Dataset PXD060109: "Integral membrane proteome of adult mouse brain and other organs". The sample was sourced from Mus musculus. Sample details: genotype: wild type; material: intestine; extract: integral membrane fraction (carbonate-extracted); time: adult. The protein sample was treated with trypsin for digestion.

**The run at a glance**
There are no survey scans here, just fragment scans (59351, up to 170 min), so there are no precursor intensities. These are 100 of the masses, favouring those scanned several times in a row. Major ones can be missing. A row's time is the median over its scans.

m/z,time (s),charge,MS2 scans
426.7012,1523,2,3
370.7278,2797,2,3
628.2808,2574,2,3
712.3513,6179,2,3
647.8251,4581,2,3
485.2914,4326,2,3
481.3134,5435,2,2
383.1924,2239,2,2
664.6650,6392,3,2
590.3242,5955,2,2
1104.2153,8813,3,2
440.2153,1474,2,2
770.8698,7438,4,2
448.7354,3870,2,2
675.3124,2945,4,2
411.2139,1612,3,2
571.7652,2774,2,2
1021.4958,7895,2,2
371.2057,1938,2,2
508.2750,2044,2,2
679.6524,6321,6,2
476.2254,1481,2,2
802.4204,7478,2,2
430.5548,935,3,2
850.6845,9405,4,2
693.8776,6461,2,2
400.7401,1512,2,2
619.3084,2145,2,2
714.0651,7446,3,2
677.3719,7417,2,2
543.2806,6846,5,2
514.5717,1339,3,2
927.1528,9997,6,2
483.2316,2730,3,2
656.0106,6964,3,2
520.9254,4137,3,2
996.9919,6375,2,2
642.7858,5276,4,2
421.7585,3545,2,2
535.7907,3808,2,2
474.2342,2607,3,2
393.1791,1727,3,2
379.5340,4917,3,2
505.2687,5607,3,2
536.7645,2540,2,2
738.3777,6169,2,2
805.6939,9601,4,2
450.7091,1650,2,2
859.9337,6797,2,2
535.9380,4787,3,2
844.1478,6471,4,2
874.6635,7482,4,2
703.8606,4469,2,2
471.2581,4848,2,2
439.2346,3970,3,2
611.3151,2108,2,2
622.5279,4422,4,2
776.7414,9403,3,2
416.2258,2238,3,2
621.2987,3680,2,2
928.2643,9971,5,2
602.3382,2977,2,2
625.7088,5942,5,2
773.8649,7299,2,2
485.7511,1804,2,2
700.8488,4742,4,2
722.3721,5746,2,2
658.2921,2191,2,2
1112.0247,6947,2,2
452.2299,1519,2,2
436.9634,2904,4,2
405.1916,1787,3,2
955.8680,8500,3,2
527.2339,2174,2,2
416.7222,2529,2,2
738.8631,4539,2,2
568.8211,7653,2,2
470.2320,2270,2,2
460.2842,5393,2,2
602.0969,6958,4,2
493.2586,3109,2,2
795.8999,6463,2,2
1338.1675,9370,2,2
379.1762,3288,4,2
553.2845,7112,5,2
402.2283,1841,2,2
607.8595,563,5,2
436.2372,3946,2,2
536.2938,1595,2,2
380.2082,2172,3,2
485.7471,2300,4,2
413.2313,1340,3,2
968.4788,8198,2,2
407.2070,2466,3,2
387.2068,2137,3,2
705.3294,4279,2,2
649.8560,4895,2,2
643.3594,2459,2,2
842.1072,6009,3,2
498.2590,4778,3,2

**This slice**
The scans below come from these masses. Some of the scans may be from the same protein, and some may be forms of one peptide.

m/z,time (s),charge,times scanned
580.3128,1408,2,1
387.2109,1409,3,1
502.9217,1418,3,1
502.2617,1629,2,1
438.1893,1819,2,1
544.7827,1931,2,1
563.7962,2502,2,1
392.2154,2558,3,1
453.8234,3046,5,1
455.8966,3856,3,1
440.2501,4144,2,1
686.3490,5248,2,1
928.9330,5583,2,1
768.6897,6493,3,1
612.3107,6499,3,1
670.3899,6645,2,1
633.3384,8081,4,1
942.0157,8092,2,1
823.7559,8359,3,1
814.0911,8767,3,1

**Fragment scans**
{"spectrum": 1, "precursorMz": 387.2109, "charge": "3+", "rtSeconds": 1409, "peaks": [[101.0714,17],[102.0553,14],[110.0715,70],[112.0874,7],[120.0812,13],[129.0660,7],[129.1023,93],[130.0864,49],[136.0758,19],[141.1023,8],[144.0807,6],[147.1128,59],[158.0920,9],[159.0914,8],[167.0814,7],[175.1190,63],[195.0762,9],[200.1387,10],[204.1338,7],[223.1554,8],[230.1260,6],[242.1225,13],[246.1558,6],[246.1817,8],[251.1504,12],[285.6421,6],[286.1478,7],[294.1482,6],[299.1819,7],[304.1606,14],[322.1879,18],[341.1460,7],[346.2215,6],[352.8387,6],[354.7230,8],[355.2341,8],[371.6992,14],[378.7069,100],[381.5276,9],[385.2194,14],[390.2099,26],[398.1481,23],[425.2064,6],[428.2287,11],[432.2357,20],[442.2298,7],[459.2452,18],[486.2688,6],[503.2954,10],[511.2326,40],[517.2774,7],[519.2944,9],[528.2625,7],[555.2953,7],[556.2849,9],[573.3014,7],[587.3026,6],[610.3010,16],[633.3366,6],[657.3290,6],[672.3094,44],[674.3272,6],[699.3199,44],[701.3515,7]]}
Putative peptide: RAAEQTLSQR, 90%
Assigned peaks: 175.12 (y1), 390.21 (y3), 503.30 (y4), 299.18 (b3), 428.23 (b4), 556.28 (b5), 657.33 (b6), 158.09 (y1-NH3), 286.15 (y2-NH3), 486.27 (y4-NH3), 101.07 (immonium Q), 102.06 (immonium E), 112.09 (immonium R-NH3)

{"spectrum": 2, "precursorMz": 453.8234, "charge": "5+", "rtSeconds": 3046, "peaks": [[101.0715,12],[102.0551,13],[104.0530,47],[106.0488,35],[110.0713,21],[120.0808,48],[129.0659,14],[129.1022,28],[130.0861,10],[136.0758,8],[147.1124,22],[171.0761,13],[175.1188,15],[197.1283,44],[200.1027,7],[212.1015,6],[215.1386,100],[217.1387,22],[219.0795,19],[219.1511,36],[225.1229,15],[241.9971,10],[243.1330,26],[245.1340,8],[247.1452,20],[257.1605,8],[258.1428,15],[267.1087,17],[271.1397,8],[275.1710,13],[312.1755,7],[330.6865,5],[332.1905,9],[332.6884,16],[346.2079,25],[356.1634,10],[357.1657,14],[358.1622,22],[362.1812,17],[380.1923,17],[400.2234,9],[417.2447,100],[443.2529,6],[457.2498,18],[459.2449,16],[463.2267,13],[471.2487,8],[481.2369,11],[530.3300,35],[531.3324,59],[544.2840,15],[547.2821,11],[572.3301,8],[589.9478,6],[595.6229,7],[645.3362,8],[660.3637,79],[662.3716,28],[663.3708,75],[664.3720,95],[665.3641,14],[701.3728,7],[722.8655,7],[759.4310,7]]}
Putative peptide: HELTPNEDEKQDKEIFHR, 90%
Assigned peaks: 175.12 (y1), 312.18 (y2), 459.24 (y3), 572.33 (y4), 701.37 (y5), 722.87 (y11^2), 595.62 (y14^3), 267.11 (b2), 380.19 (b3), 481.24 (b4), 362.18 (b3-H2O), 463.23 (b4-H2O), 101.07 (immonium Q), 102.06 (immonium E), 110.07 (immonium H), 120.08 (immonium F)

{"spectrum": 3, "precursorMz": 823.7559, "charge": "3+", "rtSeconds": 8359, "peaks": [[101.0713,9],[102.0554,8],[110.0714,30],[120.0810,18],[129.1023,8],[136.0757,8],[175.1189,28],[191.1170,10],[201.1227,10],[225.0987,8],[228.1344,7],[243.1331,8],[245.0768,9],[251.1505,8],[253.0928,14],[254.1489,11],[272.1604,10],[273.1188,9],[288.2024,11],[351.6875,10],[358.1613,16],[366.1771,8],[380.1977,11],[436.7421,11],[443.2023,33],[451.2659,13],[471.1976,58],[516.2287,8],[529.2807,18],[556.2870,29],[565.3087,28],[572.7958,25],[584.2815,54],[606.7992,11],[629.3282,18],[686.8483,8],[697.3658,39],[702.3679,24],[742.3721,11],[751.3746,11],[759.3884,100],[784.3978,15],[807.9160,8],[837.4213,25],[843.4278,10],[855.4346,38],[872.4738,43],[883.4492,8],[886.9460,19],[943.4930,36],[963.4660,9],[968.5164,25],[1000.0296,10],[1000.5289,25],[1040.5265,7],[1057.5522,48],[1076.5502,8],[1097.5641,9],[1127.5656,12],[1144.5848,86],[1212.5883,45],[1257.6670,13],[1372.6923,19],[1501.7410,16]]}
Putative peptide: AFDHILSAIEDISGQIGHNYLR, 99%
Assigned peaks: 175.12 (y1), 288.20 (y2), 451.27 (y3), 565.31 (y4), 702.37 (y5), 351.69 (y5^2), 759.39 (y6), 380.20 (y6^2), 872.47 (y7), 436.74 (y7^2), 1000.53 (y8), 1057.55 (y9), 529.28 (y9^2), 1144.58 (y10), 572.80 (y10^2), 1257.67 (y11), 1372.69 (y12), 686.85 (y12^2), 1501.74 (y13), 751.37 (y13^2), 807.92 (y14^2), 843.43 (y15^2), 886.95 (y16^2), 943.49 (y17^2), 1000.03 (y18^2), 471.20 (b4), 584.28 (b5), 697.37 (b6), 784.40 (b7), 855.43 (b8), 968.52 (b9), 1097.56 (b10), 1212.59 (b11), 606.80 (b11^2), 1040.53 (y9-NH3), 1127.57 (y10-NH3), 837.42 (b8-H2O), 191.12 (a2), 443.20 (a4), 556.29 (a5), 201.12 (int(LS)), 225.10 (int(DH-CO)), 243.13 (int(IE)), 245.08 (int(ED)), 251.15 (int(HI)), 253.09 (int(DH)), 254.15 (int(LSA-H2O)), 272.16 (int(LSA)), 273.12 (int(SGQ)), 358.16 (int(IED)), 366.18 (int(DHI)), 101.07 (immonium Q), 102.06 (immonium E), 110.07 (immonium H), 120.08 (immonium F), 136.08 (immonium Y)

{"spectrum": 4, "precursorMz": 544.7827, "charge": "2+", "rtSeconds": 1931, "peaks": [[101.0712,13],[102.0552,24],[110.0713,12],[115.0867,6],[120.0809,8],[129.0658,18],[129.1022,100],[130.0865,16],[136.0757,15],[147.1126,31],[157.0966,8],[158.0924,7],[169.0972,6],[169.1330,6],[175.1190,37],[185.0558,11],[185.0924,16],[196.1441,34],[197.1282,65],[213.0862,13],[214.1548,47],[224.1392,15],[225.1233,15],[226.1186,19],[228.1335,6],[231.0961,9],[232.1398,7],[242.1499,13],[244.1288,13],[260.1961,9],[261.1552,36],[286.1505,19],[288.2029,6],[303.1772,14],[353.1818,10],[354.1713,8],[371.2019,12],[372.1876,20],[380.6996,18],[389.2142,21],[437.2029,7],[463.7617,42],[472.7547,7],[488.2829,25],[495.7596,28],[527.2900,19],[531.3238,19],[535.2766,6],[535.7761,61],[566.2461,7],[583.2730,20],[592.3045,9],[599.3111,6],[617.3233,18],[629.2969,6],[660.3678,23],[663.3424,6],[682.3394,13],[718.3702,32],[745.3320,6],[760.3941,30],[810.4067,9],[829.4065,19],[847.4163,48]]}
Putative peptide: QIETEVQNK, 99%
Assigned peaks: 147.11 (y1), 261.16 (y2), 389.21 (y3), 488.28 (y4), 617.32 (y5), 718.37 (y6), 847.42 (y7), 242.15 (b2), 129.10 (y1-H2O), 130.09 (y1-NH3), 244.13 (y2-NH3), 371.20 (y3-H2O), 372.19 (y3-NH3), 599.31 (y5-H2O), 829.41 (y7-H2O), 224.14 (b2-H2O), 225.12 (b2-NH3), 353.18 (b3-H2O), 583.27 (b5-H2O), 682.34 (b6-H2O), 101.07 (a1), 214.15 (a2), 535.78 (parent-H2O^2), 213.09 (int(ET-H2O)), 228.13 (int(VQ)), 231.10 (int(ET)), 102.06 (immonium E)

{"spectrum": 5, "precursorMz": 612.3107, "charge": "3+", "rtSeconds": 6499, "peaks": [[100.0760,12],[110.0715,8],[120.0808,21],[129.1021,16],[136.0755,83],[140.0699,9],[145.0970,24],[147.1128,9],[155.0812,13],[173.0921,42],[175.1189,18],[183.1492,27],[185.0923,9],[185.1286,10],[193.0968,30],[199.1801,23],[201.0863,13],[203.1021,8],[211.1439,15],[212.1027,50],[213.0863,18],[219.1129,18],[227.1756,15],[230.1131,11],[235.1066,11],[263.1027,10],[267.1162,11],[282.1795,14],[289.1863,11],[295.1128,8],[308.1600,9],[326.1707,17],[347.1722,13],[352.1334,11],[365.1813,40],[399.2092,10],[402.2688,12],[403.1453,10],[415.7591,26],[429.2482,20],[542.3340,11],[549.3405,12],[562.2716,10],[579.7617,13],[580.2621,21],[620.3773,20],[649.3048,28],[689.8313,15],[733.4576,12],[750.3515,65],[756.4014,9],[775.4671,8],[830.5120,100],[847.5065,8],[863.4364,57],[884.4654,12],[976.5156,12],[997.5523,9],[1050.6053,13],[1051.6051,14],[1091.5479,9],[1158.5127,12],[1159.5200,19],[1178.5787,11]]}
Putative peptide: ETLLAESDILTSYSHR, 99%
Assigned peaks: 175.12 (y1), 399.21 (y3), 562.27 (y4), 649.30 (y5), 750.35 (y6), 863.44 (y7), 976.52 (y8), 1091.55 (y9), 1178.58 (y10), 689.83 (y12^2), 213.09 (b2-H2O), 326.17 (b3-H2O), 203.10 (a2), 403.15 (int(AESD)), 110.07 (immonium H), 136.08 (immonium Y)

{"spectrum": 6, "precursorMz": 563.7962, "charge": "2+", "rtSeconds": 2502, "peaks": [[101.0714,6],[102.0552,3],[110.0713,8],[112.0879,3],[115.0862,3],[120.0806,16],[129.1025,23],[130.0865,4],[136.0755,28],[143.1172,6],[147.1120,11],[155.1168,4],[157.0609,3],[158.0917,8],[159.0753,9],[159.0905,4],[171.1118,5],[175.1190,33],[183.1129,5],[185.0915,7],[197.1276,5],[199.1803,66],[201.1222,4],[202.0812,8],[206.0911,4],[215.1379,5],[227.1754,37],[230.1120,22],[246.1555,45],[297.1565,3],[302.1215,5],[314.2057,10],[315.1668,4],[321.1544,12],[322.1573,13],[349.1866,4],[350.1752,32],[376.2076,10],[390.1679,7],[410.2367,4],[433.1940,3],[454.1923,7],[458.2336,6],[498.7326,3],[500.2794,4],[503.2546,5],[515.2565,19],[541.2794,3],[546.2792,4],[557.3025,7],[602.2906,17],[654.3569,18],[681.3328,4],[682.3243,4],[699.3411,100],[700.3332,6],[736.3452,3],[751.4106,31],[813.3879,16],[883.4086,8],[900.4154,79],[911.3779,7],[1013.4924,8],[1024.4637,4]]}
Putative peptide: ILSNPSGPDAR, 99%
Assigned peaks: 175.12 (y1), 246.16 (y2), 458.23 (y4), 515.26 (y5), 602.29 (y6), 699.34 (y7), 350.18 (y7^2), 813.39 (y8), 900.42 (y9), 1013.49 (y10), 227.18 (b2), 314.21 (b3), 158.09 (y1-NH3), 681.33 (y7-H2O), 682.32 (y7-NH3), 498.73 (y10-NH3^2), 410.24 (b4-H2O), 199.18 (a2), 183.11 (int(LS-H2O)), 185.09 (int(PS)), 201.12 (int(LS)), 202.08 (int(SN)), 297.16 (int(LSN-H2O)), 315.17 (int(LSN)), 454.19 (int(PSGPD)), 112.09 (immonium R-NH3)

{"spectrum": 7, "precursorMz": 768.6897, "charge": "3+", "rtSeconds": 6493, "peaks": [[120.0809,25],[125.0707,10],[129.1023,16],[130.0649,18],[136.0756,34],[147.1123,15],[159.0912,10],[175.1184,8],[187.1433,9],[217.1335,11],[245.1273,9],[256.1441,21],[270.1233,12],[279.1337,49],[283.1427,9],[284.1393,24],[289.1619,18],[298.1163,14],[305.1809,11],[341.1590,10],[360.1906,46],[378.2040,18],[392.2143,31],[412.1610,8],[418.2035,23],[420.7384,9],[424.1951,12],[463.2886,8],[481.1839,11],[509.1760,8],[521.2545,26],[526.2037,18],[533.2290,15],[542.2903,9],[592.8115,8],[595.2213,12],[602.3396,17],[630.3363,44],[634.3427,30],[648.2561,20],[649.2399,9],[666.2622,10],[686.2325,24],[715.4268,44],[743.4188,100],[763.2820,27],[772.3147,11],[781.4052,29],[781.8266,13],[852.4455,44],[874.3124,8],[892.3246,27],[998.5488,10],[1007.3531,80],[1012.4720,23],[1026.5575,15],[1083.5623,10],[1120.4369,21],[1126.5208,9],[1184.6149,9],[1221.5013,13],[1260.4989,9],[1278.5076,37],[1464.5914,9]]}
Putative peptide: YRGPGVLPWGTLDEDDDEGGR, 99%
Assigned peaks: 175.12 (y1), 289.16 (y3), 418.20 (y4), 533.23 (y5), 648.26 (y6), 763.28 (y7), 892.32 (y8), 1007.35 (y9), 1120.44 (y10), 1278.51 (y12), 1464.59 (y13), 630.34 (b6), 743.42 (b7), 420.74 (b8^2), 1026.56 (b9), 1083.56 (b10), 542.29 (b10^2), 1184.61 (b11), 592.81 (b11^2), 874.31 (y8-H2O), 1260.50 (y12-H2O), 772.31 (y14-H2O^2), 602.34 (a6), 715.43 (a7), 998.55 (a9), 256.14 (int(PW-CO)), 284.14 (int(PW)), 341.16 (int(PWG)), 136.08 (immonium Y), 159.09 (immonium W)

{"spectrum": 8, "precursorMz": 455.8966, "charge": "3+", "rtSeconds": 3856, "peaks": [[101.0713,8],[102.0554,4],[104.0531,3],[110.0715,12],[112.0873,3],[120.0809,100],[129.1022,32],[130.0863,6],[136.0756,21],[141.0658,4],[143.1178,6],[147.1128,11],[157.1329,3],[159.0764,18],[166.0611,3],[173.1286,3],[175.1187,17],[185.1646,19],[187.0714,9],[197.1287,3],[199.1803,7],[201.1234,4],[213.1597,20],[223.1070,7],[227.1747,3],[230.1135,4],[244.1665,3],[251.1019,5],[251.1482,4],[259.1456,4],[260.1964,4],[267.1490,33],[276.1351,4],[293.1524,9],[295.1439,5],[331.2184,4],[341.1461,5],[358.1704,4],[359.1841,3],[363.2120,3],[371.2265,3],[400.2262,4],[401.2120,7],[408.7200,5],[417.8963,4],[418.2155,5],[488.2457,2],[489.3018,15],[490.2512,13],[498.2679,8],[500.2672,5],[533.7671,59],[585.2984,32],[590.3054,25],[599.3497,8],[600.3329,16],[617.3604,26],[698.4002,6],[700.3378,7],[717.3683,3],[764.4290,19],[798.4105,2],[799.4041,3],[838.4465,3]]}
Putative peptide: DAISYVAEGERR, 99%
Assigned peaks: 175.12 (y1), 331.22 (y2), 259.15 (y4^2), 717.37 (y6), 359.18 (y6^2), 408.72 (y7^2), 490.25 (y8^2), 533.77 (y9^2), 590.31 (y10^2), 187.07 (b2), 700.34 (y6-NH3), 799.40 (y7-NH3), 159.08 (a2), 102.06 (immonium E), 112.09 (immonium R-NH3), 136.08 (immonium Y)

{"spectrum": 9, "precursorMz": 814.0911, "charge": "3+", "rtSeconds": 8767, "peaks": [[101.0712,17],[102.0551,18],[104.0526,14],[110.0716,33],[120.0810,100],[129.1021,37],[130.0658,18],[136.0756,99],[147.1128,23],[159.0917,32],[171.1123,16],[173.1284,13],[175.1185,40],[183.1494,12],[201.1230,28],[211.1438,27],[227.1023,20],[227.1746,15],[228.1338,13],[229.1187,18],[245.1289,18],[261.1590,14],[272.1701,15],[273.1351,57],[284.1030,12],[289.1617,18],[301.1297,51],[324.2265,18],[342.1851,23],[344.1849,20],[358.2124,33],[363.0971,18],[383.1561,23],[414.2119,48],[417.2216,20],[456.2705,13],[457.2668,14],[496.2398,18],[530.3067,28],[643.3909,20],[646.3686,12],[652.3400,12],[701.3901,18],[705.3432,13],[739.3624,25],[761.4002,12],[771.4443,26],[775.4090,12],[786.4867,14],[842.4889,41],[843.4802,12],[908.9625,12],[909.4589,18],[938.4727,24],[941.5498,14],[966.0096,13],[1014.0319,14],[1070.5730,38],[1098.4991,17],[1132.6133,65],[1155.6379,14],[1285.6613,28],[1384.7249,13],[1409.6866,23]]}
Putative peptide: NWLLFAC[+71.0371]HVTNEVAQLIQGGR, 70% or other, 30%
Assigned peaks: 175.12 (y1), 289.16 (y3), 417.22 (y4), 530.31 (y5), 643.39 (y6), 771.44 (y7), 842.49 (y8), 941.55 (y9), 1285.66 (y12), 761.40 (y14^2), 1014.03 (y18^2), 1070.57 (y19^2), 301.13 (b2), 414.21 (b3), 284.10 (b2-NH3), 273.14 (a2), 171.11 (int(VA)), 173.13 (int(VT-CO)), 201.12 (int(VT)), 227.17 (int(LL)), 229.12 (int(EV)), 261.16 (int(LF)), 101.07 (immonium Q), 102.06 (immonium E), 110.07 (immonium H), 120.08 (immonium F), 159.09 (immonium W)

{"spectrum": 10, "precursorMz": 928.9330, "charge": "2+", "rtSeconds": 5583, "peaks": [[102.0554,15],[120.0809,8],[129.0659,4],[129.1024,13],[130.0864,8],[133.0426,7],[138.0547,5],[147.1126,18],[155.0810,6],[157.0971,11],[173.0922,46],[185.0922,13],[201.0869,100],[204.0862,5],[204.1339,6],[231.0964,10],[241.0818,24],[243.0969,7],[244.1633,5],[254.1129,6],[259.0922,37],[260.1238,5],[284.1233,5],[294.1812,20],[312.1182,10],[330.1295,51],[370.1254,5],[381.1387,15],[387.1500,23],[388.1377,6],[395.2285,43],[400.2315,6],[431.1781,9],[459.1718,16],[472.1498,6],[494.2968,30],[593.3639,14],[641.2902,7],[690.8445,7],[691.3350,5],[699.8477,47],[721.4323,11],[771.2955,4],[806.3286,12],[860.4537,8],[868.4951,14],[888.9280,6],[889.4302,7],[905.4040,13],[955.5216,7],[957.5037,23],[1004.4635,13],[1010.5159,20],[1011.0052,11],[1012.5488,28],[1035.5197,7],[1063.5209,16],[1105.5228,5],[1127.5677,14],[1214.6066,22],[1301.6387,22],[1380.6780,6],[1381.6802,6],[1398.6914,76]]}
Putative peptide: AEEEPSSDGSFQVVTFK, 99%
Assigned peaks: 147.11 (y1), 294.18 (y2), 395.23 (y3), 494.30 (y4), 593.36 (y5), 868.50 (y7), 955.52 (y8), 1012.55 (y9), 1127.57 (y10), 1214.61 (y11), 1301.64 (y12), 1398.69 (y13), 699.85 (y13^2), 201.09 (b2), 330.13 (b3), 459.17 (b4), 129.10 (y1-H2O), 130.09 (y1-NH3), 1380.68 (y13-H2O), 690.84 (y13-H2O^2), 691.34 (y13-NH3^2), 312.12 (b3-H2O), 173.09 (a2), 431.18 (a4), 157.10 (int(PS-CO)), 185.09 (int(PS)), 231.10 (int(EE-CO)), 241.08 (int(EE-H2O)), 259.09 (int(EE)), 370.13 (int(EEE-H2O)), 387.15 (int(PSSD)), 388.14 (int(EEE)), 102.06 (immonium E), 120.08 (immonium F), 1381.68 (y13-H2O M+1)

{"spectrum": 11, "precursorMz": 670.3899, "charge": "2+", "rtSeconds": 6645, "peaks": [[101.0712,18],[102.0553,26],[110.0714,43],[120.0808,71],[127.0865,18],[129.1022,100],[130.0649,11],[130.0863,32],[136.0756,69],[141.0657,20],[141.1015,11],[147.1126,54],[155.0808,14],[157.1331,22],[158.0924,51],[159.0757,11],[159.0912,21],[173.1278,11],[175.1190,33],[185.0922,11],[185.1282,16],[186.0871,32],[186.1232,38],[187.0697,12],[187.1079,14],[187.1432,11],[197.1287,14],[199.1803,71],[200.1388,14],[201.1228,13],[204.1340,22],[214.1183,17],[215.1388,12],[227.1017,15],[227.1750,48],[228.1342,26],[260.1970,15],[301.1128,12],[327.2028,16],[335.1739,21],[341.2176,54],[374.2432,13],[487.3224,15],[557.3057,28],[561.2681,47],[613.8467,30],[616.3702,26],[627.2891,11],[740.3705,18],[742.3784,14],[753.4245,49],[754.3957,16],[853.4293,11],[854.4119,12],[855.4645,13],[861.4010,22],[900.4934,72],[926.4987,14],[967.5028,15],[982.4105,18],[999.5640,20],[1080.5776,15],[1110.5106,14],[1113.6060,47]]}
Putative peptide: ILNVFHELNLK, 99%
Assigned peaks: 147.11 (y1), 260.20 (y2), 374.24 (y3), 487.32 (y4), 616.37 (y5), 753.42 (y6), 900.49 (y7), 999.56 (y8), 1113.61 (y9), 557.31 (y9^2), 613.85 (y10^2), 227.18 (b2), 341.22 (b3), 1080.58 (b9), 129.10 (y1-H2O), 130.09 (y1-NH3), 199.18 (a2), 186.12 (int(NV-CO)), 200.14 (int(LN-CO)), 214.12 (int(NV)), 228.13 (int(LN)), 327.20 (int(LNV)), 102.06 (immonium E), 110.07 (immonium H), 120.08 (immonium F)

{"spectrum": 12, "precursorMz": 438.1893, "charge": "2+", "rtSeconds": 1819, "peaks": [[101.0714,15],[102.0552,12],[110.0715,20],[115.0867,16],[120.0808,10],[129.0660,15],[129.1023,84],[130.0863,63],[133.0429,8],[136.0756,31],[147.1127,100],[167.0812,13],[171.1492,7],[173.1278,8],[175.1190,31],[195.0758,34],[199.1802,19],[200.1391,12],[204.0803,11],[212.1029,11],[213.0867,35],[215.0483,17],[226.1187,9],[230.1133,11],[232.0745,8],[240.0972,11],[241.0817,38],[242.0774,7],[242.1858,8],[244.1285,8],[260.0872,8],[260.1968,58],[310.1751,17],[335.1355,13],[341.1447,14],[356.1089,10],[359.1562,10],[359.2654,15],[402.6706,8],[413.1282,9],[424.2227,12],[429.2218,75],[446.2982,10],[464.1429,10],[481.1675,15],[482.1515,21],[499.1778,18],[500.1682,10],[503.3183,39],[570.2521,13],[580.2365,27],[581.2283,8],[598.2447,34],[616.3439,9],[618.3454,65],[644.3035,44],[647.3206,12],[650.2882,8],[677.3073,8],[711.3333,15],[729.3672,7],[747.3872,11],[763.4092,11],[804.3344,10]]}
Putative peptide: AC[+57.0215]GYNYK, 98%
Assigned peaks: 147.11 (y1), 310.18 (y2), 424.22 (y3), 644.30 (y5), 804.33 (y6), 402.67 (y6^2), 232.07 (b2), 129.10 (y1-H2O), 130.09 (y1-NH3), 570.25 (y4-NH3), 204.08 (a2), 335.14 (int(GYN)), 133.04 (immonium C(cam)), 136.08 (immonium Y)

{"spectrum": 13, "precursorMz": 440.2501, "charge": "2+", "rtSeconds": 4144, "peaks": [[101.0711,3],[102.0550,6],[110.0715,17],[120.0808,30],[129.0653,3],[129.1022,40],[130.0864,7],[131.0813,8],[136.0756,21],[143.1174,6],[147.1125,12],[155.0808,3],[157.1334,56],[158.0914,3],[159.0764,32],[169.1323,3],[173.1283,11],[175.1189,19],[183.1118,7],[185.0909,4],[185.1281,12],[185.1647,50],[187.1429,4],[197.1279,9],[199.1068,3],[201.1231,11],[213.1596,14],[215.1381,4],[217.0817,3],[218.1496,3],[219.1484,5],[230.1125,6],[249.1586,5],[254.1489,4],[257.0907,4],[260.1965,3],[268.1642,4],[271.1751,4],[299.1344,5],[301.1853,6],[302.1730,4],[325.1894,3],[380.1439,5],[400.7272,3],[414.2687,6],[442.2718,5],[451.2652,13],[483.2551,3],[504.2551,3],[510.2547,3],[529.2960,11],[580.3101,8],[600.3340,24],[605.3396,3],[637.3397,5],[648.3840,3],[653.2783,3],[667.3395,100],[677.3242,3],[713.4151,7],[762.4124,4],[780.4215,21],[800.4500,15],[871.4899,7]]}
Putative peptide: VLSEYLR, 99%
Assigned peaks: 175.12 (y1), 451.27 (y3), 580.31 (y4), 667.34 (y5), 780.42 (y6), 213.16 (b2), 158.09 (y1-NH3), 271.18 (y2-NH3), 762.41 (y6-H2O), 185.16 (a2), 380.14 (int(SEY)), 102.06 (immonium E), 136.08 (immonium Y)

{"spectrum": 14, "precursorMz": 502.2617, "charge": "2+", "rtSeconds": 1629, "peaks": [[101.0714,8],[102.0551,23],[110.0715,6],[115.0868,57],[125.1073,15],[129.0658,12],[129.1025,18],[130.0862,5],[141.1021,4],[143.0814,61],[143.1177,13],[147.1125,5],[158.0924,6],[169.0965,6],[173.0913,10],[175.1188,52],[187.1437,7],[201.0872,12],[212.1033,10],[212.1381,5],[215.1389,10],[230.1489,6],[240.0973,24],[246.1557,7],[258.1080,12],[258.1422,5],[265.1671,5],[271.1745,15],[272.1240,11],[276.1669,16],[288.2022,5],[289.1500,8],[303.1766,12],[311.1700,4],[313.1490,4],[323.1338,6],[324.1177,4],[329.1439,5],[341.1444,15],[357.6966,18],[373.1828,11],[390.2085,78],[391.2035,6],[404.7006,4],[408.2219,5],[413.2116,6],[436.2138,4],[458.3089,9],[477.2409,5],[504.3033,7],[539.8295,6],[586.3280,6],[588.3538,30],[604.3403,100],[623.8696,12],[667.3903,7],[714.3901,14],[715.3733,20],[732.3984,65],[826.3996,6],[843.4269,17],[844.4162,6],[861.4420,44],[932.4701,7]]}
Compared with scan 1, the neutral mass is about 156.10 Da lighter. Recurring here: that scan's y1 and y3. Shifted by that mass: that scan's b3 to 143.08 (b2 here), b4 to 272.12 (b3 here).
Putative peptide: AAEQTLSQR, 99%
Assigned peaks: 175.12 (y1), 303.18 (y2), 390.21 (y3), 604.34 (y5), 732.40 (y6), 861.44 (y7), 932.47 (y8), 143.08 (b2), 272.12 (b3), 158.09 (y1-NH3), 373.18 (y3-NH3), 586.33 (y5-H2O), 714.39 (y6-H2O), 715.37 (y6-NH3), 357.70 (y6-H2O^2), 843.43 (y7-H2O), 844.42 (y7-NH3), 115.09 (a2), 173.09 (int(AE-CO)), 187.14 (int(TL-CO)), 201.09 (int(AE)), 215.14 (int(TL)), 240.10 (int(EQ-H2O)), 258.11 (int(EQ)), 329.14 (int(AEQ)), 101.07 (immonium Q), 102.06 (immonium E)

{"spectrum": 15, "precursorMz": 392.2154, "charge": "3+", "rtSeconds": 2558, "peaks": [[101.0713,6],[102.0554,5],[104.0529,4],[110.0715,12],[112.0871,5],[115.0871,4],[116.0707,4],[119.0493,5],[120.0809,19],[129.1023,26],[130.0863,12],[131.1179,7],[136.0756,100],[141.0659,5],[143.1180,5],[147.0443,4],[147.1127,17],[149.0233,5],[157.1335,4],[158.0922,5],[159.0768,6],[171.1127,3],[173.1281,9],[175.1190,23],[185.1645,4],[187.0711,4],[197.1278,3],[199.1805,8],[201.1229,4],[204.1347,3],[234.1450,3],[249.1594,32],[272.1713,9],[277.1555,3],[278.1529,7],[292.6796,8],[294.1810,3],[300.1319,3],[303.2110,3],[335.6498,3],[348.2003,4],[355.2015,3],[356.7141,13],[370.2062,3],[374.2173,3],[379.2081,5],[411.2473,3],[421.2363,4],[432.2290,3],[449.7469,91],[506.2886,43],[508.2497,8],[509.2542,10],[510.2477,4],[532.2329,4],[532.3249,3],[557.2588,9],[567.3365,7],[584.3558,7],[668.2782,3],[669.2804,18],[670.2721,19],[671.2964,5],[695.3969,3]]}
Putative peptide: YLGEQGVRPR, 99%
Assigned peaks: 175.12 (y1), 272.17 (y2), 356.71 (y6^2), 421.24 (y7^2), 449.75 (y8^2), 506.29 (y9^2), 277.16 (b2), 158.09 (y1-NH3), 411.25 (y3-NH3), 567.34 (y5-NH3), 695.40 (y6-NH3), 348.20 (y6-NH3^2), 249.16 (a2), 143.12 (int(LG-CO)), 159.08 (int(GE-CO)), 171.11 (int(LG)), 187.07 (int(GE)), 101.07 (immonium Q), 102.06 (immonium E), 112.09 (immonium R-NH3), 136.08 (immonium Y)

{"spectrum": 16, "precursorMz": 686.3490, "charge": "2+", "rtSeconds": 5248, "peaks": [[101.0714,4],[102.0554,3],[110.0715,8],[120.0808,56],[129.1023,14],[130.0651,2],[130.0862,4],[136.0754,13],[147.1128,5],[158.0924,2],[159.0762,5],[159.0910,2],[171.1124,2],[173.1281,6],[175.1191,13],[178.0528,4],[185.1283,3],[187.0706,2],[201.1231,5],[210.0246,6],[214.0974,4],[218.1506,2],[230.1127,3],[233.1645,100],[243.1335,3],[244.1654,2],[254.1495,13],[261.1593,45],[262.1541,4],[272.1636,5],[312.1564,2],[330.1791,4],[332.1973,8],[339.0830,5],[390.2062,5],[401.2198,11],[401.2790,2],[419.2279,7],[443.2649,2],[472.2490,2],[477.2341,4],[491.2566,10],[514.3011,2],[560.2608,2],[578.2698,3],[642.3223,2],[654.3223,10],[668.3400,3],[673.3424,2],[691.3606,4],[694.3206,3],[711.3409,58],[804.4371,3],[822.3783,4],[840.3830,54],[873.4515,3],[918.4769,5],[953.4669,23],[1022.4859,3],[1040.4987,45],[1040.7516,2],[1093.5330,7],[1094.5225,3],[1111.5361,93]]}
Putative peptide: FIASLEGYTQSR, 99%
Assigned peaks: 175.12 (y1), 262.15 (y2), 390.21 (y3), 491.26 (y4), 654.32 (y5), 711.34 (y6), 840.38 (y7), 953.47 (y8), 477.23 (y8^2), 1040.50 (y9), 1111.54 (y10), 261.16 (b2), 332.20 (b3), 419.23 (b4), 158.09 (y1-NH3), 694.32 (y6-NH3), 822.38 (y7-H2O), 1022.49 (y9-H2O), 401.22 (b4-H2O), 514.30 (b5-H2O), 233.16 (a2), 159.08 (int(AS)), 173.13 (int(SL-CO)), 185.13 (int(IA)), 187.07 (int(EG)), 201.12 (int(SL)), 230.11 (int(TQ)), 243.13 (int(LE)), 101.07 (immonium Q), 102.06 (immonium E), 120.08 (immonium F), 136.08 (immonium Y)

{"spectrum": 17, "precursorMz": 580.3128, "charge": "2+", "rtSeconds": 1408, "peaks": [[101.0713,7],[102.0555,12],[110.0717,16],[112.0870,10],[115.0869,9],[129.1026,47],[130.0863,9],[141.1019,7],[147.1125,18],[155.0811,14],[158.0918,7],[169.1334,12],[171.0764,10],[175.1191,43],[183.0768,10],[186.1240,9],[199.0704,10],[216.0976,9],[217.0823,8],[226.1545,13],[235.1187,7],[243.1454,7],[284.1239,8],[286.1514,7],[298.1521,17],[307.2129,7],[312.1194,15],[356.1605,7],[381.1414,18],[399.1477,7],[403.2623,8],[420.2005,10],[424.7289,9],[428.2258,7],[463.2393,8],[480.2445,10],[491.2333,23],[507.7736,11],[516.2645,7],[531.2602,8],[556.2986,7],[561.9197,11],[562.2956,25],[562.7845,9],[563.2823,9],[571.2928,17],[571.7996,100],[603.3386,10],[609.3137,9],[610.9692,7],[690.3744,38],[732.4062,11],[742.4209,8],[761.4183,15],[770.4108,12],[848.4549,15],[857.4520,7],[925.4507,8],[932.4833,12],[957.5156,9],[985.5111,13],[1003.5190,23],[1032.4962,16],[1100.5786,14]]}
Relative to scan 14, this peptide measures about 156.10 Da heavier. Shared peaks include scan 14's y1, y6 and y8. Moved by the same mass: scan 14's b3 to 428.23 (b4 here).
Putative peptide: RAAEQTLSQR, 99%
Assigned peaks: 175.12 (y1), 732.41 (y6), 932.48 (y8), 1003.52 (y9), 428.23 (b4), 770.41 (b7), 857.45 (b8), 985.51 (b9), 158.09 (y1-NH3), 286.15 (y2-NH3), 742.42 (a7), 957.52 (a9), 571.80 (parent-NH3^2), 101.07 (immonium Q), 102.06 (immonium E), 112.09 (immonium R-NH3)

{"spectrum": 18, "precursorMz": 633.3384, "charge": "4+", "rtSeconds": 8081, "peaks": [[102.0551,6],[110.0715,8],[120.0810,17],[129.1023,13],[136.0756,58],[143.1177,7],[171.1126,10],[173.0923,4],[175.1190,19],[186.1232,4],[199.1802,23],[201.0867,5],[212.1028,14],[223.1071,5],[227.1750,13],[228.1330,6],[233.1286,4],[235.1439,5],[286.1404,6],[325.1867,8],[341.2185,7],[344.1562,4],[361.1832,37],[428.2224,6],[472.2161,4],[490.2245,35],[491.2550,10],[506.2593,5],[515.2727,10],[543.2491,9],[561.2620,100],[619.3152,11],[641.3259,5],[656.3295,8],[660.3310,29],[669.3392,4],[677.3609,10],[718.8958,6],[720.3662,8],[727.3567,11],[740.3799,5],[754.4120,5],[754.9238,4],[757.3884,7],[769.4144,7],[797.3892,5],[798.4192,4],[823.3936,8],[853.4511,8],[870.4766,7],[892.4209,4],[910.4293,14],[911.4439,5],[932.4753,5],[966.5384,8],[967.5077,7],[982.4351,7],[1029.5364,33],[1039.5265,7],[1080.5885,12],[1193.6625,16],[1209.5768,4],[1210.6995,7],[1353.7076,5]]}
Relative to scan 11, this peptide measures about 1190.56 Da heavier. Recurring here: scan 11's b2, b3 and b9.
Putative peptide: ILNVFHELNLKDAISYVAEGER, 99%
Assigned peaks: 175.12 (y1), 361.18 (y3), 490.22 (y4), 561.26 (y5), 660.33 (y6), 823.39 (y7), 910.43 (y8), 1209.58 (y11), 669.34 (y12^2), 227.18 (b2), 341.22 (b3), 853.45 (b7), 966.54 (b8), 1080.59 (b9), 1193.66 (b10), 718.90 (b12^2), 754.41 (b13^2), 344.16 (y3-NH3), 472.22 (y4-H2O), 543.25 (y5-H2O), 892.42 (y8-H2O), 199.18 (a2), 173.09 (int(AE-CO)), 201.09 (int(AE)), 228.13 (int(LN)), 102.06 (immonium E), 110.07 (immonium H), 120.08 (immonium F), 136.08 (immonium Y)
Probable second peptide in the scan: LGLDFPNLPYLIDGSHK (3+, m/z 633.67): 171.11 (b2), 428.22 (y4), 757.39 (b7), 769.41 (y7), 870.48 (b8), 1029.54 (y9), 1353.71 (y12)

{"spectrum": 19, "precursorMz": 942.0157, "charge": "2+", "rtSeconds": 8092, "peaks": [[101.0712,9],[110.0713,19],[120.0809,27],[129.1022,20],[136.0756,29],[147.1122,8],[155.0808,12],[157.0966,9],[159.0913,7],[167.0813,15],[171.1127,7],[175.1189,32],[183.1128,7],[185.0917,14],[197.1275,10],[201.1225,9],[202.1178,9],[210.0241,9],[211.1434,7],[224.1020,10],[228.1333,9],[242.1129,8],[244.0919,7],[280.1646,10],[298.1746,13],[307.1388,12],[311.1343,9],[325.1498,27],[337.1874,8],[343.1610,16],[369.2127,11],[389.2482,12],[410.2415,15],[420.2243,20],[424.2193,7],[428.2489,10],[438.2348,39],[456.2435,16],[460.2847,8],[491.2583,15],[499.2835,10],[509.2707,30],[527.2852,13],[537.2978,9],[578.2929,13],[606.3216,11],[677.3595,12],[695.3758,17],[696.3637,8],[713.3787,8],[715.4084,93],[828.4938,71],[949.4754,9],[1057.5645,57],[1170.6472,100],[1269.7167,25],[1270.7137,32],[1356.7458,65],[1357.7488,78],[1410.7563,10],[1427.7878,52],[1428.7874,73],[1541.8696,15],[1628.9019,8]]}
Putative peptide: TGPSLASVLNDLPSAATLR, 99%
Assigned peaks: 175.12 (y1), 389.25 (y3), 460.28 (y4), 715.41 (y7), 828.49 (y8), 1057.56 (y10), 1170.65 (y11), 1269.72 (y12), 1356.75 (y13), 1427.79 (y14), 343.16 (b4), 456.24 (b5), 527.29 (b6), 713.38 (b8), 1410.76 (y14-NH3), 325.15 (b4-H2O), 438.23 (b5-H2O), 509.27 (b6-H2O), 695.38 (b8-H2O), 228.13 (a3), 428.25 (a5), 499.28 (a6), 155.08 (int(GP)), 157.10 (int(PS-CO)), 167.08 (int(PS-H2O)), 183.11 (int(SL-H2O)), 185.09 (int(PS)), 201.12 (int(SL)), 211.14 (int(LP)), 224.10 (int(GPS-H2O)), 242.11 (int(GPS)), 280.16 (int(PSL-H2O)), 298.17 (int(PSL)), 369.21 (int(PSLA)), 1270.71 (y12 M+1), 1357.75 (y13 M+1), 1428.79 (y14 M+1)

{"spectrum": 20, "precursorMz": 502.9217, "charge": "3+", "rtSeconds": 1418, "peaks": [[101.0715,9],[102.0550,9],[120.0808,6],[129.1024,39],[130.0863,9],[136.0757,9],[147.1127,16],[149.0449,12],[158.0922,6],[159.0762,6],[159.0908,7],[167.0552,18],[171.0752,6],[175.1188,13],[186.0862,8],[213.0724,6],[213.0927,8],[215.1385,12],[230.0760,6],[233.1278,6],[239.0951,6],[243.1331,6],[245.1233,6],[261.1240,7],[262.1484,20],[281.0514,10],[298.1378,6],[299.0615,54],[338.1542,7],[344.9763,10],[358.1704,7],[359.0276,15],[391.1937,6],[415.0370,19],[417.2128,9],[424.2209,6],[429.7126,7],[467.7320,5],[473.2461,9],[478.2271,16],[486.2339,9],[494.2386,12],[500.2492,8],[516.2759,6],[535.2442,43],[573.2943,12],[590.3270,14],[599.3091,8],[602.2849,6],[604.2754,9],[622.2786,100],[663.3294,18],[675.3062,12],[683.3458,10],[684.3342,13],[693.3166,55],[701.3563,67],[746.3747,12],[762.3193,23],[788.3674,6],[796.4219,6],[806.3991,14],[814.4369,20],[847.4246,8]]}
Putative peptide: KSQATGQLASGSESR, 99%
Assigned peaks: 175.12 (y1), 262.15 (y2), 391.19 (y3), 478.23 (y4), 535.24 (y5), 622.28 (y6), 693.32 (y7), 806.40 (y8), 467.73 (y9^2), 516.28 (b5), 573.29 (b6), 701.36 (b7), 814.44 (b8), 158.09 (y1-NH3), 245.12 (y2-NH3), 604.28 (y6-H2O), 675.31 (y7-H2O), 338.15 (y7-H2O^2), 683.35 (b7-H2O), 684.33 (b7-NH3), 796.42 (b8-H2O), 159.08 (int(TG)), 186.09 (int(GQ)), 358.17 (int(QATG)), 101.07 (immonium Q), 102.06 (immonium E)

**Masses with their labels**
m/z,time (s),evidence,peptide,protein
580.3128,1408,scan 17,RAAEQTLSQR,Tmc4
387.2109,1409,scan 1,RAAEQTLSQR,Tmc4
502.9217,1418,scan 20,KSQATGQLASGSESR,Tmc4
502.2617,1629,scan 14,AAEQTLSQR,Tmc4
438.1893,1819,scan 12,AC[+57.0215]GYNYK,Tmc4
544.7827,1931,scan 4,QIETEVQNK,Tmc4
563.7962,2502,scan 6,ILSNPSGPDAR,Phospho1
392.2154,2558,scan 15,YLGEQGVRPR,Phospho1
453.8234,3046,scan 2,HELTPNEDEKQDKEIFHR,Slc9a3
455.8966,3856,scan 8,DAISYVAEGERR,Slc9a3
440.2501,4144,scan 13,VLSEYLR,Phospho1
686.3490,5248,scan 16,FIASLEGYTQSR,Tmc4
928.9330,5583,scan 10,AEEEPSSDGSFQVVTFK,Slc9a3
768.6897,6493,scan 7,YRGPGVLPWGTLDEDDDEGGR,Tmc4
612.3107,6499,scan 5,ETLLAESDILTSYSHR,Tmc4
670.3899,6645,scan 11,ILNVFHELNLK,Slc9a3
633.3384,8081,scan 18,ILNVFHELNLKDAISYVAEGER,Slc9a3
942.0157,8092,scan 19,TGPSLASVLNDLPSAATLR,Tmc4
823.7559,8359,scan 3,AFDHILSAIEDISGQIGHNYLR,Slc9a3
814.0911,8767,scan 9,NWLLFAC[+71.0371]HVTNEVAQLIQGGR (uncertain),"Mpc1, if the peptide is right"

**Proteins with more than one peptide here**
- Scans 1, 4, 5, 7, 12, 14, 16, 17, 19 and 20: 9 peptides of Voltage-gated chloride channel TMC4 (Tmc4, Q7TQ65). These scans cover residues 18-57, 88-102, 261-276, 314-323, 395-406, 447-453 and 669-677 of its 694 residues.
- Scans 2, 3, 8, 10, 11 and 18: 6 peptides of Sodium/hydrogen exchanger 3 (Slc9a3, G3X939). These scans cover residues 27-43, 478-499, 526-548 and 634-651 of its 829 residues.
- Scans 6, 13 and 15: 3 peptides of Phosphoethanolamine/phosphocholine phosphatase (Phospho1, Q8R2H9). These scans cover residues 78-87, 145-155 and 180-186 of its 267 residues.